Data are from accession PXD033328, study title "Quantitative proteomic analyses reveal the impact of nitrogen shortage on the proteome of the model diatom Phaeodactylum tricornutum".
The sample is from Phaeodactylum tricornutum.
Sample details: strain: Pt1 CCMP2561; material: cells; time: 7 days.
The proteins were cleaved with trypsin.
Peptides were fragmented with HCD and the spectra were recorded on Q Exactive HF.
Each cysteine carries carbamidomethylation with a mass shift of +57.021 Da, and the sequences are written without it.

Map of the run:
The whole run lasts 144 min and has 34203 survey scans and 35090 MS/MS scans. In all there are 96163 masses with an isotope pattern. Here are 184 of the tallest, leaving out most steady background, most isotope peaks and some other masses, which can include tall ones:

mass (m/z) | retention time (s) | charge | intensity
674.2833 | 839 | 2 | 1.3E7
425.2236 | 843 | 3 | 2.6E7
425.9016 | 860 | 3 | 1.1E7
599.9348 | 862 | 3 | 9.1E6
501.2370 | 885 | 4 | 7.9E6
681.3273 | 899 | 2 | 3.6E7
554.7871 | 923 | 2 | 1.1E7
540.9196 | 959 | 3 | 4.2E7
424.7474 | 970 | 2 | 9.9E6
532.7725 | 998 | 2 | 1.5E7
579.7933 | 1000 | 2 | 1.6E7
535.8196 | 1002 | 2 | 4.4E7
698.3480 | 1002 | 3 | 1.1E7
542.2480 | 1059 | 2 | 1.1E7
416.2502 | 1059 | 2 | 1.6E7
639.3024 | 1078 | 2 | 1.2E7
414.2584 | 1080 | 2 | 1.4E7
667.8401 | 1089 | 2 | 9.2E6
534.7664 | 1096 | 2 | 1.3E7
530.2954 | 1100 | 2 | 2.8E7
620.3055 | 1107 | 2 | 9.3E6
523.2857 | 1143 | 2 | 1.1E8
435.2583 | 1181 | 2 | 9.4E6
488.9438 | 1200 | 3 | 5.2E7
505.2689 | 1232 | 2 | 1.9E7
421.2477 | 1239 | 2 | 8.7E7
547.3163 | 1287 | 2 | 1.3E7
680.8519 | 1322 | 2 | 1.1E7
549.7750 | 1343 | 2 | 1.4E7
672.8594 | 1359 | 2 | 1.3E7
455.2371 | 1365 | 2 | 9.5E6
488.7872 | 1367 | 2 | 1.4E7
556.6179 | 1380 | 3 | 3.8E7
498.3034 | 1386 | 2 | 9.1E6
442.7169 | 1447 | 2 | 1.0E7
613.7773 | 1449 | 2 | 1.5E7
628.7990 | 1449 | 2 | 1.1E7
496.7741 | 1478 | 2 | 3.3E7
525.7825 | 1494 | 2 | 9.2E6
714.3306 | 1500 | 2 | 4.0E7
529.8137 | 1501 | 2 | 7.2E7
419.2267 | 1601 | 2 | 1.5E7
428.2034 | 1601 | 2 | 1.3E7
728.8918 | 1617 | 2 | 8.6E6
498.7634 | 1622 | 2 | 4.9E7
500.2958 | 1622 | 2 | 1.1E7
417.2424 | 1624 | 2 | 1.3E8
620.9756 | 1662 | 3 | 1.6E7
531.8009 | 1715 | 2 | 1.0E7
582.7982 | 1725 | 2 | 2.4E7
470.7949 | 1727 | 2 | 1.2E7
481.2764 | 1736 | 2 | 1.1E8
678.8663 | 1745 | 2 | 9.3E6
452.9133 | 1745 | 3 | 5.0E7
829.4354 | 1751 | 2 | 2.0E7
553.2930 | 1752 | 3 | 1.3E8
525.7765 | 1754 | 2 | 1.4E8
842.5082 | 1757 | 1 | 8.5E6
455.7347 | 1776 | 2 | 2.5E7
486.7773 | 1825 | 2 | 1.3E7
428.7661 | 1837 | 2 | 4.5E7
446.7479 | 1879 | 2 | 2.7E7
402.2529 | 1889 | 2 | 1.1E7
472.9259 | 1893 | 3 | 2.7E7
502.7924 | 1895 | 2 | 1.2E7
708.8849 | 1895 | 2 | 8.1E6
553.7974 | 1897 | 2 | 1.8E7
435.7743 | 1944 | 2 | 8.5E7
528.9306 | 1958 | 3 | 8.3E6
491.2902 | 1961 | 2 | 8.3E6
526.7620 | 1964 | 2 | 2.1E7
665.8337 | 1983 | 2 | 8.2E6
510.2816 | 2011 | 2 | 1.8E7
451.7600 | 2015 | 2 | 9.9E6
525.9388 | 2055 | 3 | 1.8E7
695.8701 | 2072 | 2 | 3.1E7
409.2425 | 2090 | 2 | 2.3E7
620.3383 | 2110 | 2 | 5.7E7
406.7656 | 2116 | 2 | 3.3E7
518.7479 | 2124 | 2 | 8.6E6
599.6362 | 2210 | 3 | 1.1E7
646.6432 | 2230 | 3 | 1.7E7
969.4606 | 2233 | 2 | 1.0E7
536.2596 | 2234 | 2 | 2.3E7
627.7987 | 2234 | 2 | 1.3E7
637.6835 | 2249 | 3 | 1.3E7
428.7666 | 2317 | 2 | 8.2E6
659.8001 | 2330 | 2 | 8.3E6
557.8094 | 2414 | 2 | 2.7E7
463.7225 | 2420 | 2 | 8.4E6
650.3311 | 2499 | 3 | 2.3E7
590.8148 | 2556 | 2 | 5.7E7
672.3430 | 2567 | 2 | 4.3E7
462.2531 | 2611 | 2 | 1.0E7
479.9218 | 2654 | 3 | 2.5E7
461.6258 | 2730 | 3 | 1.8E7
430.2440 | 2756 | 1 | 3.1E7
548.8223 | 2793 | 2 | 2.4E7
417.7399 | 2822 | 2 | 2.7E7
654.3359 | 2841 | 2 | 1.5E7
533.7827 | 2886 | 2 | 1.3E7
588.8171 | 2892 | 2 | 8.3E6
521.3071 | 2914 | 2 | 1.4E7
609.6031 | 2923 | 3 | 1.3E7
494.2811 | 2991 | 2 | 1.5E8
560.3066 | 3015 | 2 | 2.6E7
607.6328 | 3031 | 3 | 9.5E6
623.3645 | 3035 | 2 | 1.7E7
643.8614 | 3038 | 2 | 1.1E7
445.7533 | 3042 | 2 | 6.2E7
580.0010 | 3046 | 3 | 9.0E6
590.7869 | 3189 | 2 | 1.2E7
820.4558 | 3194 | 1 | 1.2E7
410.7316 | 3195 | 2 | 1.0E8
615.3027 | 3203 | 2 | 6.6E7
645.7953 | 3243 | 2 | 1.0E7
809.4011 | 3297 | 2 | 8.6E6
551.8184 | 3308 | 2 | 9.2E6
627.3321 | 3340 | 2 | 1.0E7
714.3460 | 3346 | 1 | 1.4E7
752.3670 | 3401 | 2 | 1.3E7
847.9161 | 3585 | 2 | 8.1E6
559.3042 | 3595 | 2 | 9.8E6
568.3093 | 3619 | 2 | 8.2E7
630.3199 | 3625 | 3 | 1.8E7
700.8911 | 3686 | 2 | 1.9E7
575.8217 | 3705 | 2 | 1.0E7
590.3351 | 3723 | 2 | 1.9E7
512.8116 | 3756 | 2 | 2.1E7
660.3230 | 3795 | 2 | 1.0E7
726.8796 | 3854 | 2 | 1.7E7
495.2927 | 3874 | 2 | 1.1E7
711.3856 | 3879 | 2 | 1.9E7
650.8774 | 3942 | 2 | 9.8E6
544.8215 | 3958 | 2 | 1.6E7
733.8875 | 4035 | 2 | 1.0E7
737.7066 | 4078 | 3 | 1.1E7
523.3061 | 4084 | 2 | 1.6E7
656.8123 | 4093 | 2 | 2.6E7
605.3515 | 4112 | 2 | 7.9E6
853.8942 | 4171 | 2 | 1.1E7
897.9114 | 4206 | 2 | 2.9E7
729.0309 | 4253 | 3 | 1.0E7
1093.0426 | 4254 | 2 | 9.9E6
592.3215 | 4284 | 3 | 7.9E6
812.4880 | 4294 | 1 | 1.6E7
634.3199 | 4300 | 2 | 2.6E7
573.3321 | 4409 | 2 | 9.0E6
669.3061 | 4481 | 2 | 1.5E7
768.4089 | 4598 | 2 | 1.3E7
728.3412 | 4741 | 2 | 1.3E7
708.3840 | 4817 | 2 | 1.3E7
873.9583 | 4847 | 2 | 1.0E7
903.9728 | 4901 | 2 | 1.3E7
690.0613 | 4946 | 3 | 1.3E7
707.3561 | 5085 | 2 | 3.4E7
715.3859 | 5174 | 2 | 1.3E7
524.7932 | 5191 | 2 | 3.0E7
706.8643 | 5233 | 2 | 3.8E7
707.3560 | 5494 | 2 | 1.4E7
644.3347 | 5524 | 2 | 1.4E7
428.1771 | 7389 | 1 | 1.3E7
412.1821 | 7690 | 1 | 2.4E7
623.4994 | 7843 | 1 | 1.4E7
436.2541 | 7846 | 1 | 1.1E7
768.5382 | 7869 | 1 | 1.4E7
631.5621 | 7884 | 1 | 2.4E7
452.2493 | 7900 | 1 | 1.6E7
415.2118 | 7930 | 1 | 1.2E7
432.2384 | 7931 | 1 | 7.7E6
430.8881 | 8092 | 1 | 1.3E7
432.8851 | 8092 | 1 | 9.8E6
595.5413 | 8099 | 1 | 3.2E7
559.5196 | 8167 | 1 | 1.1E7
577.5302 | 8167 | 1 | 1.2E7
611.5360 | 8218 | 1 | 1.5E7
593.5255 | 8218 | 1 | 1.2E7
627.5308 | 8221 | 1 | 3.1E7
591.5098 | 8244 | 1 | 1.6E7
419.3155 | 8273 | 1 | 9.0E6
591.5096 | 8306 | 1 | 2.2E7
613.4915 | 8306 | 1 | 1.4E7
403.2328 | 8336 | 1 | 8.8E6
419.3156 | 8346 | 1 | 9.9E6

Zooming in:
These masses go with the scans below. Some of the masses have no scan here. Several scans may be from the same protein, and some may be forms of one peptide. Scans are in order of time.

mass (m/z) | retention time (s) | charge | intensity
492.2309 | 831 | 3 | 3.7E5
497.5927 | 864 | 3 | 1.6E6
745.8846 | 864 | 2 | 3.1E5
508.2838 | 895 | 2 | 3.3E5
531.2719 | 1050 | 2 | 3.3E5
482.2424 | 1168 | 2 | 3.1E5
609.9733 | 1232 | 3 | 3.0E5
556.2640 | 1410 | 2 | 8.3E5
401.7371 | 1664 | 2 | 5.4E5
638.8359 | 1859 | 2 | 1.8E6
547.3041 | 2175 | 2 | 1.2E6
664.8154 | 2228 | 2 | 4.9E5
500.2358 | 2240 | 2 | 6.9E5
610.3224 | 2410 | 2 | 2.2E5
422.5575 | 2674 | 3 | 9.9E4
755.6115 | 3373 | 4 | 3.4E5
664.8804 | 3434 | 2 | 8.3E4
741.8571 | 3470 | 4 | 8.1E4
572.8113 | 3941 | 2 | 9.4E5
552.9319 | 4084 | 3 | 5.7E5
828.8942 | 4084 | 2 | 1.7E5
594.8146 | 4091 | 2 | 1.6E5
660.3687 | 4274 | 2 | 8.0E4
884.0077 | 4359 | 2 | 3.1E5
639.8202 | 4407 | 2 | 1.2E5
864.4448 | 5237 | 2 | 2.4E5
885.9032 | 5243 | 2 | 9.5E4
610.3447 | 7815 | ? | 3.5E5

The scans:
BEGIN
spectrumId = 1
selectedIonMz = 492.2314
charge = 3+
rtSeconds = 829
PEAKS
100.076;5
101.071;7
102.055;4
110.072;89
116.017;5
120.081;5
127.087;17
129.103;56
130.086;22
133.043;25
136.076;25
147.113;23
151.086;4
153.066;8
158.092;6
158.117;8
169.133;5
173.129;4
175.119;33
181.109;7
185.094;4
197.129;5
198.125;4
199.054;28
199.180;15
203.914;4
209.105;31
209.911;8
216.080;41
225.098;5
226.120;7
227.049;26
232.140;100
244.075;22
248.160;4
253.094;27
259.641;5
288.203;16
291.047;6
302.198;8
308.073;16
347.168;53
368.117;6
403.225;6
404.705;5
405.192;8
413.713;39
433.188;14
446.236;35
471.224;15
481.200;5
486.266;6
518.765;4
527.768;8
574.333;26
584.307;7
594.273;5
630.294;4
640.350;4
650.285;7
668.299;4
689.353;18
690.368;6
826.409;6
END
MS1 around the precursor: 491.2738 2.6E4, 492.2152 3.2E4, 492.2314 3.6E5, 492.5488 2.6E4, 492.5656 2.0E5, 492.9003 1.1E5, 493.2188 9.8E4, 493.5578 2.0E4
Candidate peptides:
#1 CM(ox)IIDHDKVN(deam)GR (very strong)
Protein: S1 motif domain-containing protein (PHATRDRAFT_10847, B7FU58)
Peaks accounted for:
110.072 → immonium H
133.043 → a1
158.092 → y1-NH3
175.119 → y1
225.098 → int. DH-CO
232.140 → y2
244.075 → b2-CH4SO
253.094 → int. DH
308.073 → b2
347.168 → y3
368.117 → int. DHD
404.705 → y7-H2O^2
413.713 → y7^2
446.236 → y4
471.224 → y8^2
518.765 → y9-H2O^2
527.768 → y9^2
574.333 → y5
584.307 → y10^2
689.353 → y6
826.409 → y7

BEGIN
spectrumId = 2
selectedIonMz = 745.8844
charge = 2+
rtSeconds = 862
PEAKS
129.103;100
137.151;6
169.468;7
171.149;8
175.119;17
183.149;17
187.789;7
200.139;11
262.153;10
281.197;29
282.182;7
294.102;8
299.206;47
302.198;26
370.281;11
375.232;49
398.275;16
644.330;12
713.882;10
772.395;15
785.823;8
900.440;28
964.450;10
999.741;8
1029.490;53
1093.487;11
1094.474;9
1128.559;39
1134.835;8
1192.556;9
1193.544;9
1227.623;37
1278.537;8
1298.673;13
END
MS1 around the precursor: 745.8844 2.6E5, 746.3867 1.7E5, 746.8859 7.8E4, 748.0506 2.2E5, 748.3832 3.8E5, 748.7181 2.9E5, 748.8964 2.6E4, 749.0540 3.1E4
Candidate peptides:
#1 KAVVEQQM(ox)ADLSR (very strong)
Protein: S1 motif domain-containing protein (PHATRDRAFT_10847, B7FU58)
Peaks accounted for:
175.119 → y1
200.139 → b2
262.153 → y2
281.197 → b3-H2O
282.182 → b3-NH3
299.206 → b3
370.281 → a4
375.232 → y3
398.275 → b4
713.882 → precursor-CH4SO^2
772.395 → y7-CH4SO
964.450 → y8
1029.490 → y9-CH4SO
1093.487 → y9
1128.559 → y10-CH4SO
1192.556 → y10
1227.623 → y11-CH4SO
1298.673 → y12-CH4SO

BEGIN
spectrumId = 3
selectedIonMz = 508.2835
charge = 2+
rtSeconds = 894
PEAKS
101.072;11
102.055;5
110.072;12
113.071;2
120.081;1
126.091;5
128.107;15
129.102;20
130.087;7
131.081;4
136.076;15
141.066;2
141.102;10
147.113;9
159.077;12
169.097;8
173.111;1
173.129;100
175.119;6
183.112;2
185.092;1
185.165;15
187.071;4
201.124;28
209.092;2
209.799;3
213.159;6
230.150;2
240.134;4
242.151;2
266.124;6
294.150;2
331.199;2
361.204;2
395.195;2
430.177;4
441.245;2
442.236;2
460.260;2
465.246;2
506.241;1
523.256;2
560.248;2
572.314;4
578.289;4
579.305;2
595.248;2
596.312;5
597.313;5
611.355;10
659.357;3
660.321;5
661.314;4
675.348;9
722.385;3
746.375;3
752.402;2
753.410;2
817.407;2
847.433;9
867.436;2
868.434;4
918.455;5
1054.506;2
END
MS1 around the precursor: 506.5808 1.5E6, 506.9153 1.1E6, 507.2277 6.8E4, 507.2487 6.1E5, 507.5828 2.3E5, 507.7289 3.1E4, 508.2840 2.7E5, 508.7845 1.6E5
Candidate peptides:
#1 VLQPGM(ox)QVK (strong)
Protein: S1 motif domain-containing protein (PHATRDRAFT_10847, B7FU58)
Peaks accounted for:
101.072 → immonium Q
129.102 → y1-H2O
130.087 → y1-NH3
147.113 → y1
185.165 → a2
213.159 → b2
578.289 → y5
611.355 → y6-CH4SO
675.348 → y6

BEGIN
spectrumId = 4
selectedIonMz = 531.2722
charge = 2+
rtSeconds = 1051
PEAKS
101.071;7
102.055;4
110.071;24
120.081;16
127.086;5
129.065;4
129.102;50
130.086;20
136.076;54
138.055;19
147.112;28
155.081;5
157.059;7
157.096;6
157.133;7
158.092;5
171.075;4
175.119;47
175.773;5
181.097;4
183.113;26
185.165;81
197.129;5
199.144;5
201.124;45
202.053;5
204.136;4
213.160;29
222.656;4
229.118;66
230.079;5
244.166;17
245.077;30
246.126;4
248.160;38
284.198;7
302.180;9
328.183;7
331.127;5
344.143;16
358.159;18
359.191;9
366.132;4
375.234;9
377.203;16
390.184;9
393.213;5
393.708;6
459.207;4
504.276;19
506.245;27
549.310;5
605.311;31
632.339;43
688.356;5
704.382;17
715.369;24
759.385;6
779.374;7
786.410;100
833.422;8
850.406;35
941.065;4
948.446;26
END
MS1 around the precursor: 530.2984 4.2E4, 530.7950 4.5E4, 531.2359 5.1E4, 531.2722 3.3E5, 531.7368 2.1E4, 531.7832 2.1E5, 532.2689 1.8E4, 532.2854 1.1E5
Candidate peptides:
#1 IDEVVEETK (very strong)
Protein: Uncharacterized protein (PHATRDRAFT_48921, B7G8V8)
Peaks accounted for:
102.055 → immonium E
129.102 → y1-H2O
130.086 → y1-NH3
147.112 → y1
201.124 → a2
229.118 → b2
248.160 → y2
344.143 → int. DEV
358.159 → b3
359.191 → y3-H2O
377.203 → y3
459.207 → int. VEET
506.245 → y4
605.311 → y5
704.382 → y6
833.422 → y7
948.446 → y8

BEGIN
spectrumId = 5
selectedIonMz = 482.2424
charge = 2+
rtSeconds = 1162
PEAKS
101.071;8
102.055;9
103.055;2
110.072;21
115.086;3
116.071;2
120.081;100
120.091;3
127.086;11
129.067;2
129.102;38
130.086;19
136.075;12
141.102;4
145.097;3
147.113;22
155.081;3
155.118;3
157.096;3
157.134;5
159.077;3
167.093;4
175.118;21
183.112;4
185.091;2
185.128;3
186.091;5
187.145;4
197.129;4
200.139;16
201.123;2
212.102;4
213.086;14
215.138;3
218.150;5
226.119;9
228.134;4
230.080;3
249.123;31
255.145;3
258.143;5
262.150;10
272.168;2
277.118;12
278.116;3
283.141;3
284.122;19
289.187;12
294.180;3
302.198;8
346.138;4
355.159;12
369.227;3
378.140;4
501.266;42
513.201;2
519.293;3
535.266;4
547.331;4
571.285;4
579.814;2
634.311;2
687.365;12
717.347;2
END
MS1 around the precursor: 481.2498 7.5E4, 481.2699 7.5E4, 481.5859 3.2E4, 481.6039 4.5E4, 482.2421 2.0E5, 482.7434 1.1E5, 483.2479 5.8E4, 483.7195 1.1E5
Candidate peptides:
#1 FESVPDAAK (very strong)
Protein: Translation elongation factor EF1B beta/delta subunit guanine nucleotide exchange domain-containing protein (PTTT1_LOCUS23195, A0A8J9X2J4)
Peaks accounted for:
102.055 → immonium E
120.081 → immonium F
129.102 → y1-H2O
130.086 → y1-NH3
147.113 → y1
185.091 → int. PD-CO
197.129 → int. VP
200.139 → y2-H2O
201.123 → y2-NH3
213.086 → int. PD
218.150 → y2
249.123 → a2
277.118 → b2
284.122 → int. PDA
289.187 → y3
346.138 → b3-H2O
355.159 → int. PDAA
501.266 → y5
687.365 → y7

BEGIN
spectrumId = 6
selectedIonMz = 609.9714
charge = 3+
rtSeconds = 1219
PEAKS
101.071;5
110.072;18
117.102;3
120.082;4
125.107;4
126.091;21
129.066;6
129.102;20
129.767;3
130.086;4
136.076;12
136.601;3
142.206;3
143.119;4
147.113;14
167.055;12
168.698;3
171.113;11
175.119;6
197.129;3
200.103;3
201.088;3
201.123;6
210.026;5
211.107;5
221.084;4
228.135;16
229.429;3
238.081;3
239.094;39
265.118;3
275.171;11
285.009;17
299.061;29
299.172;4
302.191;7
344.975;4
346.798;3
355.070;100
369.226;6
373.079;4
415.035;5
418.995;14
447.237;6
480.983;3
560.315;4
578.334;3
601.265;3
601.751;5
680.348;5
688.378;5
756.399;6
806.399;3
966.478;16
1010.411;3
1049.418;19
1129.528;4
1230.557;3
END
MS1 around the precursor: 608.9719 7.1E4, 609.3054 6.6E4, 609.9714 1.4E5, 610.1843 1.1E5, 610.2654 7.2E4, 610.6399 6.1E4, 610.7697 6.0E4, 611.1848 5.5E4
Candidate peptides:
#1 VQAVAETYGSAASHSPPR (strong)
Protein: Uncharacterized protein (PHATRDRAFT_49869, B7GC48)
Peaks accounted for:
101.071 → immonium Q
110.072 → immonium H
136.076 → immonium Y
175.119 → y1
211.107 → b2-NH3
228.135 → b2
299.172 → b3
369.226 → y3
680.348 → y6
966.478 → y10

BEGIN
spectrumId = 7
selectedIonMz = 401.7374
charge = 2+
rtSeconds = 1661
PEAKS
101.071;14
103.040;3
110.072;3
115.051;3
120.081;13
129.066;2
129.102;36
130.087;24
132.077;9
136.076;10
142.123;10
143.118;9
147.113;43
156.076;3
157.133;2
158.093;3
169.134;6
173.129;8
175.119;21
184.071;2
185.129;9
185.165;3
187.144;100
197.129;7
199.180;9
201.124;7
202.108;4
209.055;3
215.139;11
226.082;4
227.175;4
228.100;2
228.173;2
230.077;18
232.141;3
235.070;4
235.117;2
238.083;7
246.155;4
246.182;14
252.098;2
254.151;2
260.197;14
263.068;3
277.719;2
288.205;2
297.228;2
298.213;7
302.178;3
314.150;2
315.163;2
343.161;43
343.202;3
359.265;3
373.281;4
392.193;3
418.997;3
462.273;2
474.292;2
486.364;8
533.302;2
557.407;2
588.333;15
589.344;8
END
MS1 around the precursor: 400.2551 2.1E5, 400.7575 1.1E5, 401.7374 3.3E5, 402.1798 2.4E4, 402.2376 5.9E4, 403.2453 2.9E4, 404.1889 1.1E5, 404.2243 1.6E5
Candidate peptides:
#1 TLNDLVK (strong)
Protein: Uncharacterized protein (PTTT1_LOCUS13886, A0A8J9X509)
Peaks accounted for:
129.102 → y1-H2O
130.087 → y1-NH3
147.113 → y1
187.144 → a2
197.129 → b2-H2O
215.139 → b2
246.182 → y2
343.161 → int. LND
359.265 → y3
474.292 → y4
588.333 → y5

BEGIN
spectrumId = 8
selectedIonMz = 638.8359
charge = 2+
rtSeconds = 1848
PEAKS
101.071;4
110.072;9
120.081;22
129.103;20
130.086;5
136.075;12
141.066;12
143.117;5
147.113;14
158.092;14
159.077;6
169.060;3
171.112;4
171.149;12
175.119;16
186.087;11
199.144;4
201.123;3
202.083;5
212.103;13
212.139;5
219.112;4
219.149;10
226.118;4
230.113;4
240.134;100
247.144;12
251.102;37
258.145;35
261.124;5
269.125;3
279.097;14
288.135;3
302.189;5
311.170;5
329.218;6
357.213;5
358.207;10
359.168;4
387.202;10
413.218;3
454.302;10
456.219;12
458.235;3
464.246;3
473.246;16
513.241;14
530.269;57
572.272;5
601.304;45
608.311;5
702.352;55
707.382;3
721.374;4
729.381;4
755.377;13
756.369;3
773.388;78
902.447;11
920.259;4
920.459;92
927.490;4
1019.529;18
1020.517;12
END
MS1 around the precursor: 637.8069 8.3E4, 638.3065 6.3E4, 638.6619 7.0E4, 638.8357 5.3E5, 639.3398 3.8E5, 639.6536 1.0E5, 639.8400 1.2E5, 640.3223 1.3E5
Candidate peptides:
#1 GTVVFATAGPNSR (very strong)
Protein: peptidylprolyl isomerase (PTTT1_LOCUS21879, A0A8J9T5A8)
Peaks accounted for:
120.081 → immonium F
141.066 → b2-H2O
158.092 → y1-NH3
159.077 → b2
171.149 → int. VV-CO
175.119 → y1
199.144 → int. VV
201.123 → int. TV
202.083 → int. NS
212.103 → int. PN
219.112 → int. FA
219.149 → int. VF-CO
226.118 → int. AGP
230.113 → int. TAG
240.134 → b3-H2O
247.144 → int. VF
258.145 → b3
269.125 → int. GPN
329.218 → a4
357.213 → b4
359.168 → y3-NH3
387.202 → y8^2
456.219 → y4-NH3
473.246 → y4
513.241 → y5-NH3
530.269 → y5
601.304 → y6
702.352 → y7
755.377 → y8-H2O
756.369 → y8-NH3
773.388 → y8
902.447 → y9-H2O
920.459 → y9
1019.529 → y10

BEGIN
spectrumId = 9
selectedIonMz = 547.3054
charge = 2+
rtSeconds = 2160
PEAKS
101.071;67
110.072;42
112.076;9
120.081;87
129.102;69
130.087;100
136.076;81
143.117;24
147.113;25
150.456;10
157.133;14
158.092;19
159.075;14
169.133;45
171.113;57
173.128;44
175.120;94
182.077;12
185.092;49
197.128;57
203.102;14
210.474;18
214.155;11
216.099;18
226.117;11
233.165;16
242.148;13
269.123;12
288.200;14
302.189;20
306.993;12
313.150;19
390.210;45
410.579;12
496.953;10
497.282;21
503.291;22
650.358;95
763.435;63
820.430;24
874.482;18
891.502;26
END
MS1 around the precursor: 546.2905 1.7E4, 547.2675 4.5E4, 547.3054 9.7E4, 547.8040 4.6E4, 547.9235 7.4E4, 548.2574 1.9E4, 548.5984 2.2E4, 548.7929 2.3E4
Candidate peptides:
#1 TTQIFINTR (very strong)
Protein: peptidylprolyl isomerase (PTTT1_LOCUS21879, A0A8J9T5A8)
Peaks accounted for:
101.071 → immonium Q
120.081 → immonium F
158.092 → y1-NH3
175.120 → y1
185.092 → b2-H2O
203.102 → b2
313.150 → b3-H2O
390.210 → y3
503.291 → y4
650.358 → y5
763.435 → y6
874.482 → y7-NH3
891.502 → y7

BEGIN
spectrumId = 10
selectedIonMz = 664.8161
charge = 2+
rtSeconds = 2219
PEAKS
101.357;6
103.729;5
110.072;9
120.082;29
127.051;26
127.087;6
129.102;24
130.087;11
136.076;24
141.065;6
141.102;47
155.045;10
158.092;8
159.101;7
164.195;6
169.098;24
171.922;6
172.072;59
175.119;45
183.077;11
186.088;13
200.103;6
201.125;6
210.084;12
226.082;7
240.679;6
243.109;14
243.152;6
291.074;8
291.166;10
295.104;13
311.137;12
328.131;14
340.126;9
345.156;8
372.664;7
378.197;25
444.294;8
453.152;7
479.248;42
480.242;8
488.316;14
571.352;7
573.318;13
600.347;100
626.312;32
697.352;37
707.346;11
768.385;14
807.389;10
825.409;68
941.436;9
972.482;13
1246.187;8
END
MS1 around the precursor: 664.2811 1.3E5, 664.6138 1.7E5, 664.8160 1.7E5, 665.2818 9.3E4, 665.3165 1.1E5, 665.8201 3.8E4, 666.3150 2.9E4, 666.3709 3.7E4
Candidate peptides:
#1 GNANFGAAFTSGSK (very strong)
Protein: Uncharacterized protein (PTTT1_LOCUS39335, A0A8J9X6U3)
Peaks accounted for:
120.082 → immonium F
129.102 → y1-H2O
130.087 → y1-NH3
155.045 → b2-NH3
158.092 → int. NA-CO
172.072 → b2
186.088 → int. NA
200.103 → int. GAA
226.082 → b3-NH3
243.109 → b3
291.166 → y3
340.126 → b4-NH3
378.197 → y4
479.248 → y5
626.312 → y6
697.352 → y7
768.385 → y8
807.389 → y9-H2O
825.409 → y9
972.482 → y10

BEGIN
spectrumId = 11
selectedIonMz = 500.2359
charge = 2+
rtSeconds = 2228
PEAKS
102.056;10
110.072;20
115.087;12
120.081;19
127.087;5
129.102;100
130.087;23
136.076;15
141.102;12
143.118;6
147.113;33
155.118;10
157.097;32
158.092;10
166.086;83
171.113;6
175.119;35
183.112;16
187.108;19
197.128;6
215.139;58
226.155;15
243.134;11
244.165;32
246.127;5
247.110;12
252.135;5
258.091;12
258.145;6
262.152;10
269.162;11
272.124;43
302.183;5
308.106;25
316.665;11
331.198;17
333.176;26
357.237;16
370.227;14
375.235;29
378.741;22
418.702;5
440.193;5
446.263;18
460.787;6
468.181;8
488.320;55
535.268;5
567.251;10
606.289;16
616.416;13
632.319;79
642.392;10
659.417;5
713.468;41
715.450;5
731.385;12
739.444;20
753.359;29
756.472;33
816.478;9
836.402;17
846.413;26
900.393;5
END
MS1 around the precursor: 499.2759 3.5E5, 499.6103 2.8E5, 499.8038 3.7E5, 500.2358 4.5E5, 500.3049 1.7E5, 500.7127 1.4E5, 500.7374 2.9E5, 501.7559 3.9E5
Candidate peptides:
#1 VM(ox)FCIGEK (strong)
Protein: Triosephosphate isomerase (PTTT1_LOCUS40567, A0A8J9T2Y1)
Peaks accounted for:
102.056 → immonium E
120.081 → immonium F
129.102 → y1-H2O
130.087 → y1-NH3
147.113 → y1
183.112 → b2-CH4SO
247.110 → b2
258.145 → y2-H2O
333.176 → y3
446.263 → y4
606.289 → y5
753.359 → y6
900.393 → y7

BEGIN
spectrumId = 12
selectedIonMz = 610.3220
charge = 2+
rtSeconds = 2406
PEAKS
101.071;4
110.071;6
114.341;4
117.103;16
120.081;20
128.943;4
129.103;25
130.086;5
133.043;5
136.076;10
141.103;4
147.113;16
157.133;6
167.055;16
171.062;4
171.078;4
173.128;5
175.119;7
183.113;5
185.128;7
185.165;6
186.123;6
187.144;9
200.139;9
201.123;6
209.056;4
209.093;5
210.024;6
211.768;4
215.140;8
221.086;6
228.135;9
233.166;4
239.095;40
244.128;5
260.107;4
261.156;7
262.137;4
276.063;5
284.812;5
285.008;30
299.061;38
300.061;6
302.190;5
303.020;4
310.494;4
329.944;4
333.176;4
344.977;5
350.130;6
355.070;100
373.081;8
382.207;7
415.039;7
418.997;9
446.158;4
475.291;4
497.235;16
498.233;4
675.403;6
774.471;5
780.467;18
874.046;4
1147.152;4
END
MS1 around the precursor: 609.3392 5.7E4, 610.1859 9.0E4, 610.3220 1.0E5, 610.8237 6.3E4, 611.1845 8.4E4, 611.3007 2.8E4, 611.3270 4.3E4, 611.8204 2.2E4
Candidate peptides:
#1 VCDAVSITLNK (strong)
Protein: Serine hydroxymethyltransferase (PTTT1_LOCUS44092, A0A8J9TKJ8)
Peaks accounted for:
129.103 → y1-H2O
130.086 → y1-NH3
133.043 → immonium C(cam)
147.113 → y1
244.128 → y2-NH3
260.107 → b2
261.156 → y2
475.291 → y4
675.403 → y6
774.471 → y7

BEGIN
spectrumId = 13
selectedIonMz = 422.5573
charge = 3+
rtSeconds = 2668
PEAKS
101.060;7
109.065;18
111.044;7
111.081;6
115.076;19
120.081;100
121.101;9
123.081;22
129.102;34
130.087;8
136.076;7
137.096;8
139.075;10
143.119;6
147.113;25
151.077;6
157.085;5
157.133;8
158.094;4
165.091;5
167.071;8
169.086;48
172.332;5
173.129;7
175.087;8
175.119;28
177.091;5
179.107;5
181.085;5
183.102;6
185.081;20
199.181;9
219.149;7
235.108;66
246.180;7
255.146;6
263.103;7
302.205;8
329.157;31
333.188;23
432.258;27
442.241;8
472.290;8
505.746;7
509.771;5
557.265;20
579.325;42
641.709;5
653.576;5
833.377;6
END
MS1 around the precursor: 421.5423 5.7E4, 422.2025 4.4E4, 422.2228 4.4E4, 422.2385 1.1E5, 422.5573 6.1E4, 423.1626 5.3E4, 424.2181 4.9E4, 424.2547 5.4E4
Candidate peptides:
#1 RGDIDFESVVK at M+1 (very strong)
Protein: AAA+ ATPase domain-containing protein (PTTT1_LOCUS55225, A0A8J9SIG7)
Peaks accounted for:
120.081 → immonium F
129.102 → y1-H2O
130.087 → y1-NH3
147.113 → y1
173.129 → y3^2
246.180 → y2
329.157 → b3
442.241 → b4
557.265 → b5
833.377 → b7

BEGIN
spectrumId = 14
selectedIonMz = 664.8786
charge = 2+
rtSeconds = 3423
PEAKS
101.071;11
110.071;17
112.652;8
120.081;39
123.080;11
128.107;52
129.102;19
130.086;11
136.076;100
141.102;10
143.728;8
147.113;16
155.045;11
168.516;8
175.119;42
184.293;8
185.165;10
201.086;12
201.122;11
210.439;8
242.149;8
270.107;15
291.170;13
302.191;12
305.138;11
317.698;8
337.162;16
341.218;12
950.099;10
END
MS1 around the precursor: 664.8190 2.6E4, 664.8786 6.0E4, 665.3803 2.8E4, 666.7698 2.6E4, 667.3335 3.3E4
Candidate peptides: unidentified

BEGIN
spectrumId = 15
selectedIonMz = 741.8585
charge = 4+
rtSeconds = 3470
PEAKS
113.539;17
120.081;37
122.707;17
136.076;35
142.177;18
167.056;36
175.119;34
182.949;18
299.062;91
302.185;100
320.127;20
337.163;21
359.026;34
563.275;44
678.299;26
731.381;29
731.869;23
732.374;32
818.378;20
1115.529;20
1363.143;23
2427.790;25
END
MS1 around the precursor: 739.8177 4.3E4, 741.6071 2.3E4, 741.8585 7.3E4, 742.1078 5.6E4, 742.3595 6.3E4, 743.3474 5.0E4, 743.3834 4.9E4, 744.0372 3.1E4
Candidate peptides: unassigned

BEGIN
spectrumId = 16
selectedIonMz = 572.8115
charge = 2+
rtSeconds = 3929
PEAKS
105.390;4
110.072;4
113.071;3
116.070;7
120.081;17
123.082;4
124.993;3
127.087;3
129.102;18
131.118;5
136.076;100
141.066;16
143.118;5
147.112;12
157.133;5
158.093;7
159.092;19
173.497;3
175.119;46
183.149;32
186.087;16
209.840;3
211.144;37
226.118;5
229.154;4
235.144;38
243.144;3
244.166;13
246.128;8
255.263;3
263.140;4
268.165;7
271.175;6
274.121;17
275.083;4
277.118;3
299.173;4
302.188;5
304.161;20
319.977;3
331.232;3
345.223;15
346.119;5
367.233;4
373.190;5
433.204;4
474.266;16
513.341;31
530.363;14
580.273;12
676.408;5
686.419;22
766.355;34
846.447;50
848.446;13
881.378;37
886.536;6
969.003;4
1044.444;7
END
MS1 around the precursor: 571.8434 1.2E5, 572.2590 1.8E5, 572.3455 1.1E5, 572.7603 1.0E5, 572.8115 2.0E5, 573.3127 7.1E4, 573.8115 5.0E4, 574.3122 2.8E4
Candidate peptides:
#1 GGAICLVEGLR (very strong)
Protein: S1 motif domain-containing protein (PHATRDRAFT_10847, B7FU58)
Peaks accounted for:
158.093 → a3
175.119 → y1
186.087 → b3
271.175 → y2-NH3
299.173 → b4
345.223 → y3
373.190 → int. CLV
474.266 → y4
686.419 → y6
846.447 → y7

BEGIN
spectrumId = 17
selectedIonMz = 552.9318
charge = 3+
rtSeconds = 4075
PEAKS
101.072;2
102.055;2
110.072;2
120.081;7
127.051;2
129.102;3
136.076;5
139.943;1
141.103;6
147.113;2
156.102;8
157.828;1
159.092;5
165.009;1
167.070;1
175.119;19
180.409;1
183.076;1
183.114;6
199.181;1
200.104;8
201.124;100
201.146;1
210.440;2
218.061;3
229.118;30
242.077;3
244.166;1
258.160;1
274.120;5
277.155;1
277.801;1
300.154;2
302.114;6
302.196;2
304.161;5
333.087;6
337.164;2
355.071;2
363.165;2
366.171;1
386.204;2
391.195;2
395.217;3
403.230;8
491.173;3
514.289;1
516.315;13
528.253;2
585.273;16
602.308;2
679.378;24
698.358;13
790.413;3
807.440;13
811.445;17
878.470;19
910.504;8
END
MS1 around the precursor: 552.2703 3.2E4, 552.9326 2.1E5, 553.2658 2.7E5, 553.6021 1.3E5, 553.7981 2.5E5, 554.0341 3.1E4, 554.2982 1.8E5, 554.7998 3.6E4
Candidate peptides:
#1 DIGCDWVIIGHSER (very strong)
Protein: Triosephosphate isomerase (PTTT1_LOCUS40567, A0A8J9T2Y1)
Peaks accounted for:
102.055 → immonium E
110.072 → immonium H
159.092 → immonium W
175.119 → y1
201.124 → a2
218.061 → int. GC
229.118 → b2
274.120 → int. DW-CO
302.114 → int. DW
304.161 → y2
333.087 → int. GCD
391.195 → y3
528.253 → y4
585.273 → y5
698.358 → y6
811.445 → y7
910.504 → y8

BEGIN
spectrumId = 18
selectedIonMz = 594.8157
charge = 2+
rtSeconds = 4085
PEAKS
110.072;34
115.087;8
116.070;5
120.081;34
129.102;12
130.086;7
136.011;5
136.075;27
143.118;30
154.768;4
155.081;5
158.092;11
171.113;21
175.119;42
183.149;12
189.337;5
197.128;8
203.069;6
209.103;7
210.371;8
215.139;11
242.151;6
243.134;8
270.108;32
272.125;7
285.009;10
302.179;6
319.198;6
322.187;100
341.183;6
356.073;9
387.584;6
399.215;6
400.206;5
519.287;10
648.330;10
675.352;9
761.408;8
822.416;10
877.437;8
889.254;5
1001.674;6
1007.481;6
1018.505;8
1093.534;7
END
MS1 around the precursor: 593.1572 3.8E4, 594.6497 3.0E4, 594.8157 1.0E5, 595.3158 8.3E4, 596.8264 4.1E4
Candidate peptides:
#1 GIAADLESLSGR (very strong)
Protein: PDZ domain-containing protein (PTTT1_LOCUS9813, A0A8J9X1N9)
Peaks accounted for:
143.118 → a2
158.092 → y1-NH3
171.113 → b2
175.119 → y1
242.151 → b3
519.287 → y5
648.330 → y6
761.408 → y7
1018.505 → y10

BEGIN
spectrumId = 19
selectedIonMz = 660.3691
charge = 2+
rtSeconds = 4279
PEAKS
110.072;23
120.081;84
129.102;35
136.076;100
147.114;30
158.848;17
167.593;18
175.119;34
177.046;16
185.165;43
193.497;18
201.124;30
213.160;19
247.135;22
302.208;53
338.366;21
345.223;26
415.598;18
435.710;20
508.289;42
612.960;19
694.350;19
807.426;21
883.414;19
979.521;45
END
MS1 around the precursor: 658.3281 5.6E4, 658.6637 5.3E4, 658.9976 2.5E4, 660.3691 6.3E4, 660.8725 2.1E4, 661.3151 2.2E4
Candidate peptides:
#1 IVQTALADFVSR (very strong)
Protein: ATPase of the ABC class C-terminal domain-containing protein (PTTT1_LOCUS3208, A0A8J9SDV1)
Peaks accounted for:
120.081 → immonium F
175.119 → y1
185.165 → a2
213.160 → b2
508.289 → y4
694.350 → y6
807.426 → y7
979.521 → y9

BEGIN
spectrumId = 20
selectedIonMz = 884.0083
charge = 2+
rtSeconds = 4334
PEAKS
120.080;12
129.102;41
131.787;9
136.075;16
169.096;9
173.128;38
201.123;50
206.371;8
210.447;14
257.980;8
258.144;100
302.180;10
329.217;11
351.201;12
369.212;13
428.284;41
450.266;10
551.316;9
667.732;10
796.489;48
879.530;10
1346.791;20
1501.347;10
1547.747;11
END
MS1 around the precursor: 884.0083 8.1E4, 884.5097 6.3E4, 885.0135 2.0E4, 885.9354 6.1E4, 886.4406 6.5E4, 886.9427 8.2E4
Candidate peptides:
#1 SLGVPATVVM(ox)PTVAPLAK (weak)
Protein: Tryptophan synthase beta chain-like PALP domain-containing protein (PHATRDRAFT_19518, B7FV67), if the peptide is right
Peaks accounted for:
129.102 → y1-H2O
169.096 → int. PA
173.128 → a2
201.123 → b2
258.144 → b3
369.212 → int. VPAT
428.284 → y4
796.489 → y8
879.530 → y9-CH4SO

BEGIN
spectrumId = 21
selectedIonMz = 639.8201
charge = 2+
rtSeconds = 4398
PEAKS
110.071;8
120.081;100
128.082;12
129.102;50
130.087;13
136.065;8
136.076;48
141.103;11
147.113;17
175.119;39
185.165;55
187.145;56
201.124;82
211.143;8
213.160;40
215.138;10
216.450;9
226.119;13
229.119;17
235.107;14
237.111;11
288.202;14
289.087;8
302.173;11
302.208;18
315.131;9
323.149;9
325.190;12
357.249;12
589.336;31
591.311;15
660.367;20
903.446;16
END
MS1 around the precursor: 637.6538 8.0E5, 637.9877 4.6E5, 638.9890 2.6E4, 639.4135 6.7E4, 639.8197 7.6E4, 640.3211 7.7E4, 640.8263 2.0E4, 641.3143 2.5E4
Candidate peptides:
#1 DIFNEAATELR (very strong)
Protein: NADH dehydrogenase [ubiquinone] 1 beta subcomplex subunit 9 (PHATRDRAFT_11305, B7FV90)
Peaks accounted for:
120.081 → immonium F
175.119 → y1
201.124 → a2
229.119 → b2
288.202 → y2
315.131 → int. NEA
589.336 → y5
660.367 → y6
903.446 → y8

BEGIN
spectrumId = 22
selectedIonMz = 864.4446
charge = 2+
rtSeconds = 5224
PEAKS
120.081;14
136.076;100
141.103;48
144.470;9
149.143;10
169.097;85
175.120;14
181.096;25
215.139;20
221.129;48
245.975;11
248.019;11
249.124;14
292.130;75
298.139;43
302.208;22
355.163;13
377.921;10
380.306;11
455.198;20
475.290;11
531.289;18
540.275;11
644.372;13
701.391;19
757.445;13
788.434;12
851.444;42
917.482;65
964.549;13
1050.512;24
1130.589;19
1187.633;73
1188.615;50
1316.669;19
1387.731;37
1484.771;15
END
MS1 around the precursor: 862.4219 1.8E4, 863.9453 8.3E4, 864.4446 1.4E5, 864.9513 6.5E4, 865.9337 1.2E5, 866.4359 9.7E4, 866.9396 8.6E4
Candidate peptides: none found

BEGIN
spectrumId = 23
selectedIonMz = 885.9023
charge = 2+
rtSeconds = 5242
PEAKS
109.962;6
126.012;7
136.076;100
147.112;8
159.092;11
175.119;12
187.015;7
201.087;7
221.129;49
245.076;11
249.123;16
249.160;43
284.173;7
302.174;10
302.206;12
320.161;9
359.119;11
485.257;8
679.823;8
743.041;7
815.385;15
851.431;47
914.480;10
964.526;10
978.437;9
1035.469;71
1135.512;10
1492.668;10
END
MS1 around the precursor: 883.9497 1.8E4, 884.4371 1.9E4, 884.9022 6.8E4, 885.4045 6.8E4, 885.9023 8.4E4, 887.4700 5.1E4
Candidate peptides:
#1 YLDENVGYGSWFYR at M+2 (strong)
Protein: Uncharacterized protein (PTTT1_LOCUS19524, A0A8J9TKH5)
Peaks accounted for:
136.076 → immonium Y
159.092 → immonium W
175.119 → y1
245.076 → int. DE
249.160 → a2
320.161 → int. VGY
359.119 → int. DEN
485.257 → y3
815.385 → y6
978.437 → y7
1035.469 → y8
1492.668 → y12

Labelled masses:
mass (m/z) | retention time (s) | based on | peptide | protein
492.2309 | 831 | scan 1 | CM(ox)IIDHDKVN(deam)GR | S1 motif domain-containing protein (B7FU58)
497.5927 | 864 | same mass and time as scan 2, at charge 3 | KAVVEQQM(ox)ADLSR | S1 motif domain-containing protein (B7FU58)
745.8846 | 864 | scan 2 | KAVVEQQM(ox)ADLSR | S1 motif domain-containing protein (B7FU58)
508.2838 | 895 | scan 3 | VLQPGM(ox)QVK | S1 motif domain-containing protein (B7FU58)
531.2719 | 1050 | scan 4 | IDEVVEETK | Uncharacterized protein (B7G8V8)
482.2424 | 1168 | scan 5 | FESVPDAAK | Translation elongation factor EF1B beta/delta subunit guanine nucleotide exchange domain-containing protein (A0A8J9X2J4)
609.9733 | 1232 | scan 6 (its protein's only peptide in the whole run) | VQAVAETYGSAASHSPPR | Uncharacterized protein (B7GC48) (rests on one peptide)
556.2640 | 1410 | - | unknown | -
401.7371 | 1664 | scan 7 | TLNDLVK | Uncharacterized protein (A0A8J9X509)
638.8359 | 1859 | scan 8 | GTVVFATAGPNSR | peptidylprolyl isomerase (A0A8J9T5A8)
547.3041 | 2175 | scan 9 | TTQIFINTR | peptidylprolyl isomerase (A0A8J9T5A8)
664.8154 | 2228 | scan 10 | GNANFGAAFTSGSK | Uncharacterized protein (A0A8J9X6U3)
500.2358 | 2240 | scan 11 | VM(ox)FCIGEK | Triosephosphate isomerase (A0A8J9T2Y1)
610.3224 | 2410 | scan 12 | VCDAVSITLNK | Serine hydroxymethyltransferase (A0A8J9TKJ8)
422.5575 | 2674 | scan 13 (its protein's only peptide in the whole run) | RGDIDFESVVK at M+1 | AAA+ ATPase domain-containing protein (A0A8J9SIG7) (rests on one peptide)
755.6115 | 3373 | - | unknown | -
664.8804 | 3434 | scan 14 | unknown | -
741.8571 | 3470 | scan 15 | unknown | -
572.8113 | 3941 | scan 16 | GGAICLVEGLR | S1 motif domain-containing protein (B7FU58)
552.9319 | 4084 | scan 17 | DIGCDWVIIGHSER | Triosephosphate isomerase (A0A8J9T2Y1)
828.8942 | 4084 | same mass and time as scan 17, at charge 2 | DIGCDWVIIGHSER | Triosephosphate isomerase (A0A8J9T2Y1)
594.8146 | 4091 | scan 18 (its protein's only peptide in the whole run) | GIAADLESLSGR | PDZ domain-containing protein (A0A8J9X1N9) (rests on one peptide)
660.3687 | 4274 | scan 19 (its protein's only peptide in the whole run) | IVQTALADFVSR | ATPase of the ABC class C-terminal domain-containing protein (A0A8J9SDV1) (rests on one peptide)
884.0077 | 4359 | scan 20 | SLGVPATVVM(ox)PTVAPLAK (uncertain) | Tryptophan synthase beta chain-like PALP domain-containing protein (B7FV67), if the peptide is right
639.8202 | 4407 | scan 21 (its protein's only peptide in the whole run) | DIFNEAATELR | NADH dehydrogenase [ubiquinone] 1 beta subcomplex subunit 9 (B7FV90) (rests on one peptide)
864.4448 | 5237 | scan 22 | unknown | -
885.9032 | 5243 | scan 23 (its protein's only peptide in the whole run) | YLDENVGYGSWFYR at M+2 | Uncharacterized protein (A0A8J9TKH5) (rests on one peptide)
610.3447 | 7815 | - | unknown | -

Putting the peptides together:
- Scans 1, 2, 3 and 16: 4 peptides of S1 motif domain-containing protein (PHATRDRAFT_10847, B7FU58). These scans cover residues 124-134, 176-188 and 231-251 of its 284 residues.
- Scans 8 and 9: 2 peptides of peptidylprolyl isomerase (PTTT1_LOCUS21879, A0A8J9T5A8). These scans cover residues 52-73 of its 145 residues.
- Scans 11 and 17: 2 peptides of Triosephosphate isomerase (PTTT1_LOCUS40567, A0A8J9T2Y1). These scans cover residues 99-112 and 140-147 of its 268 residues.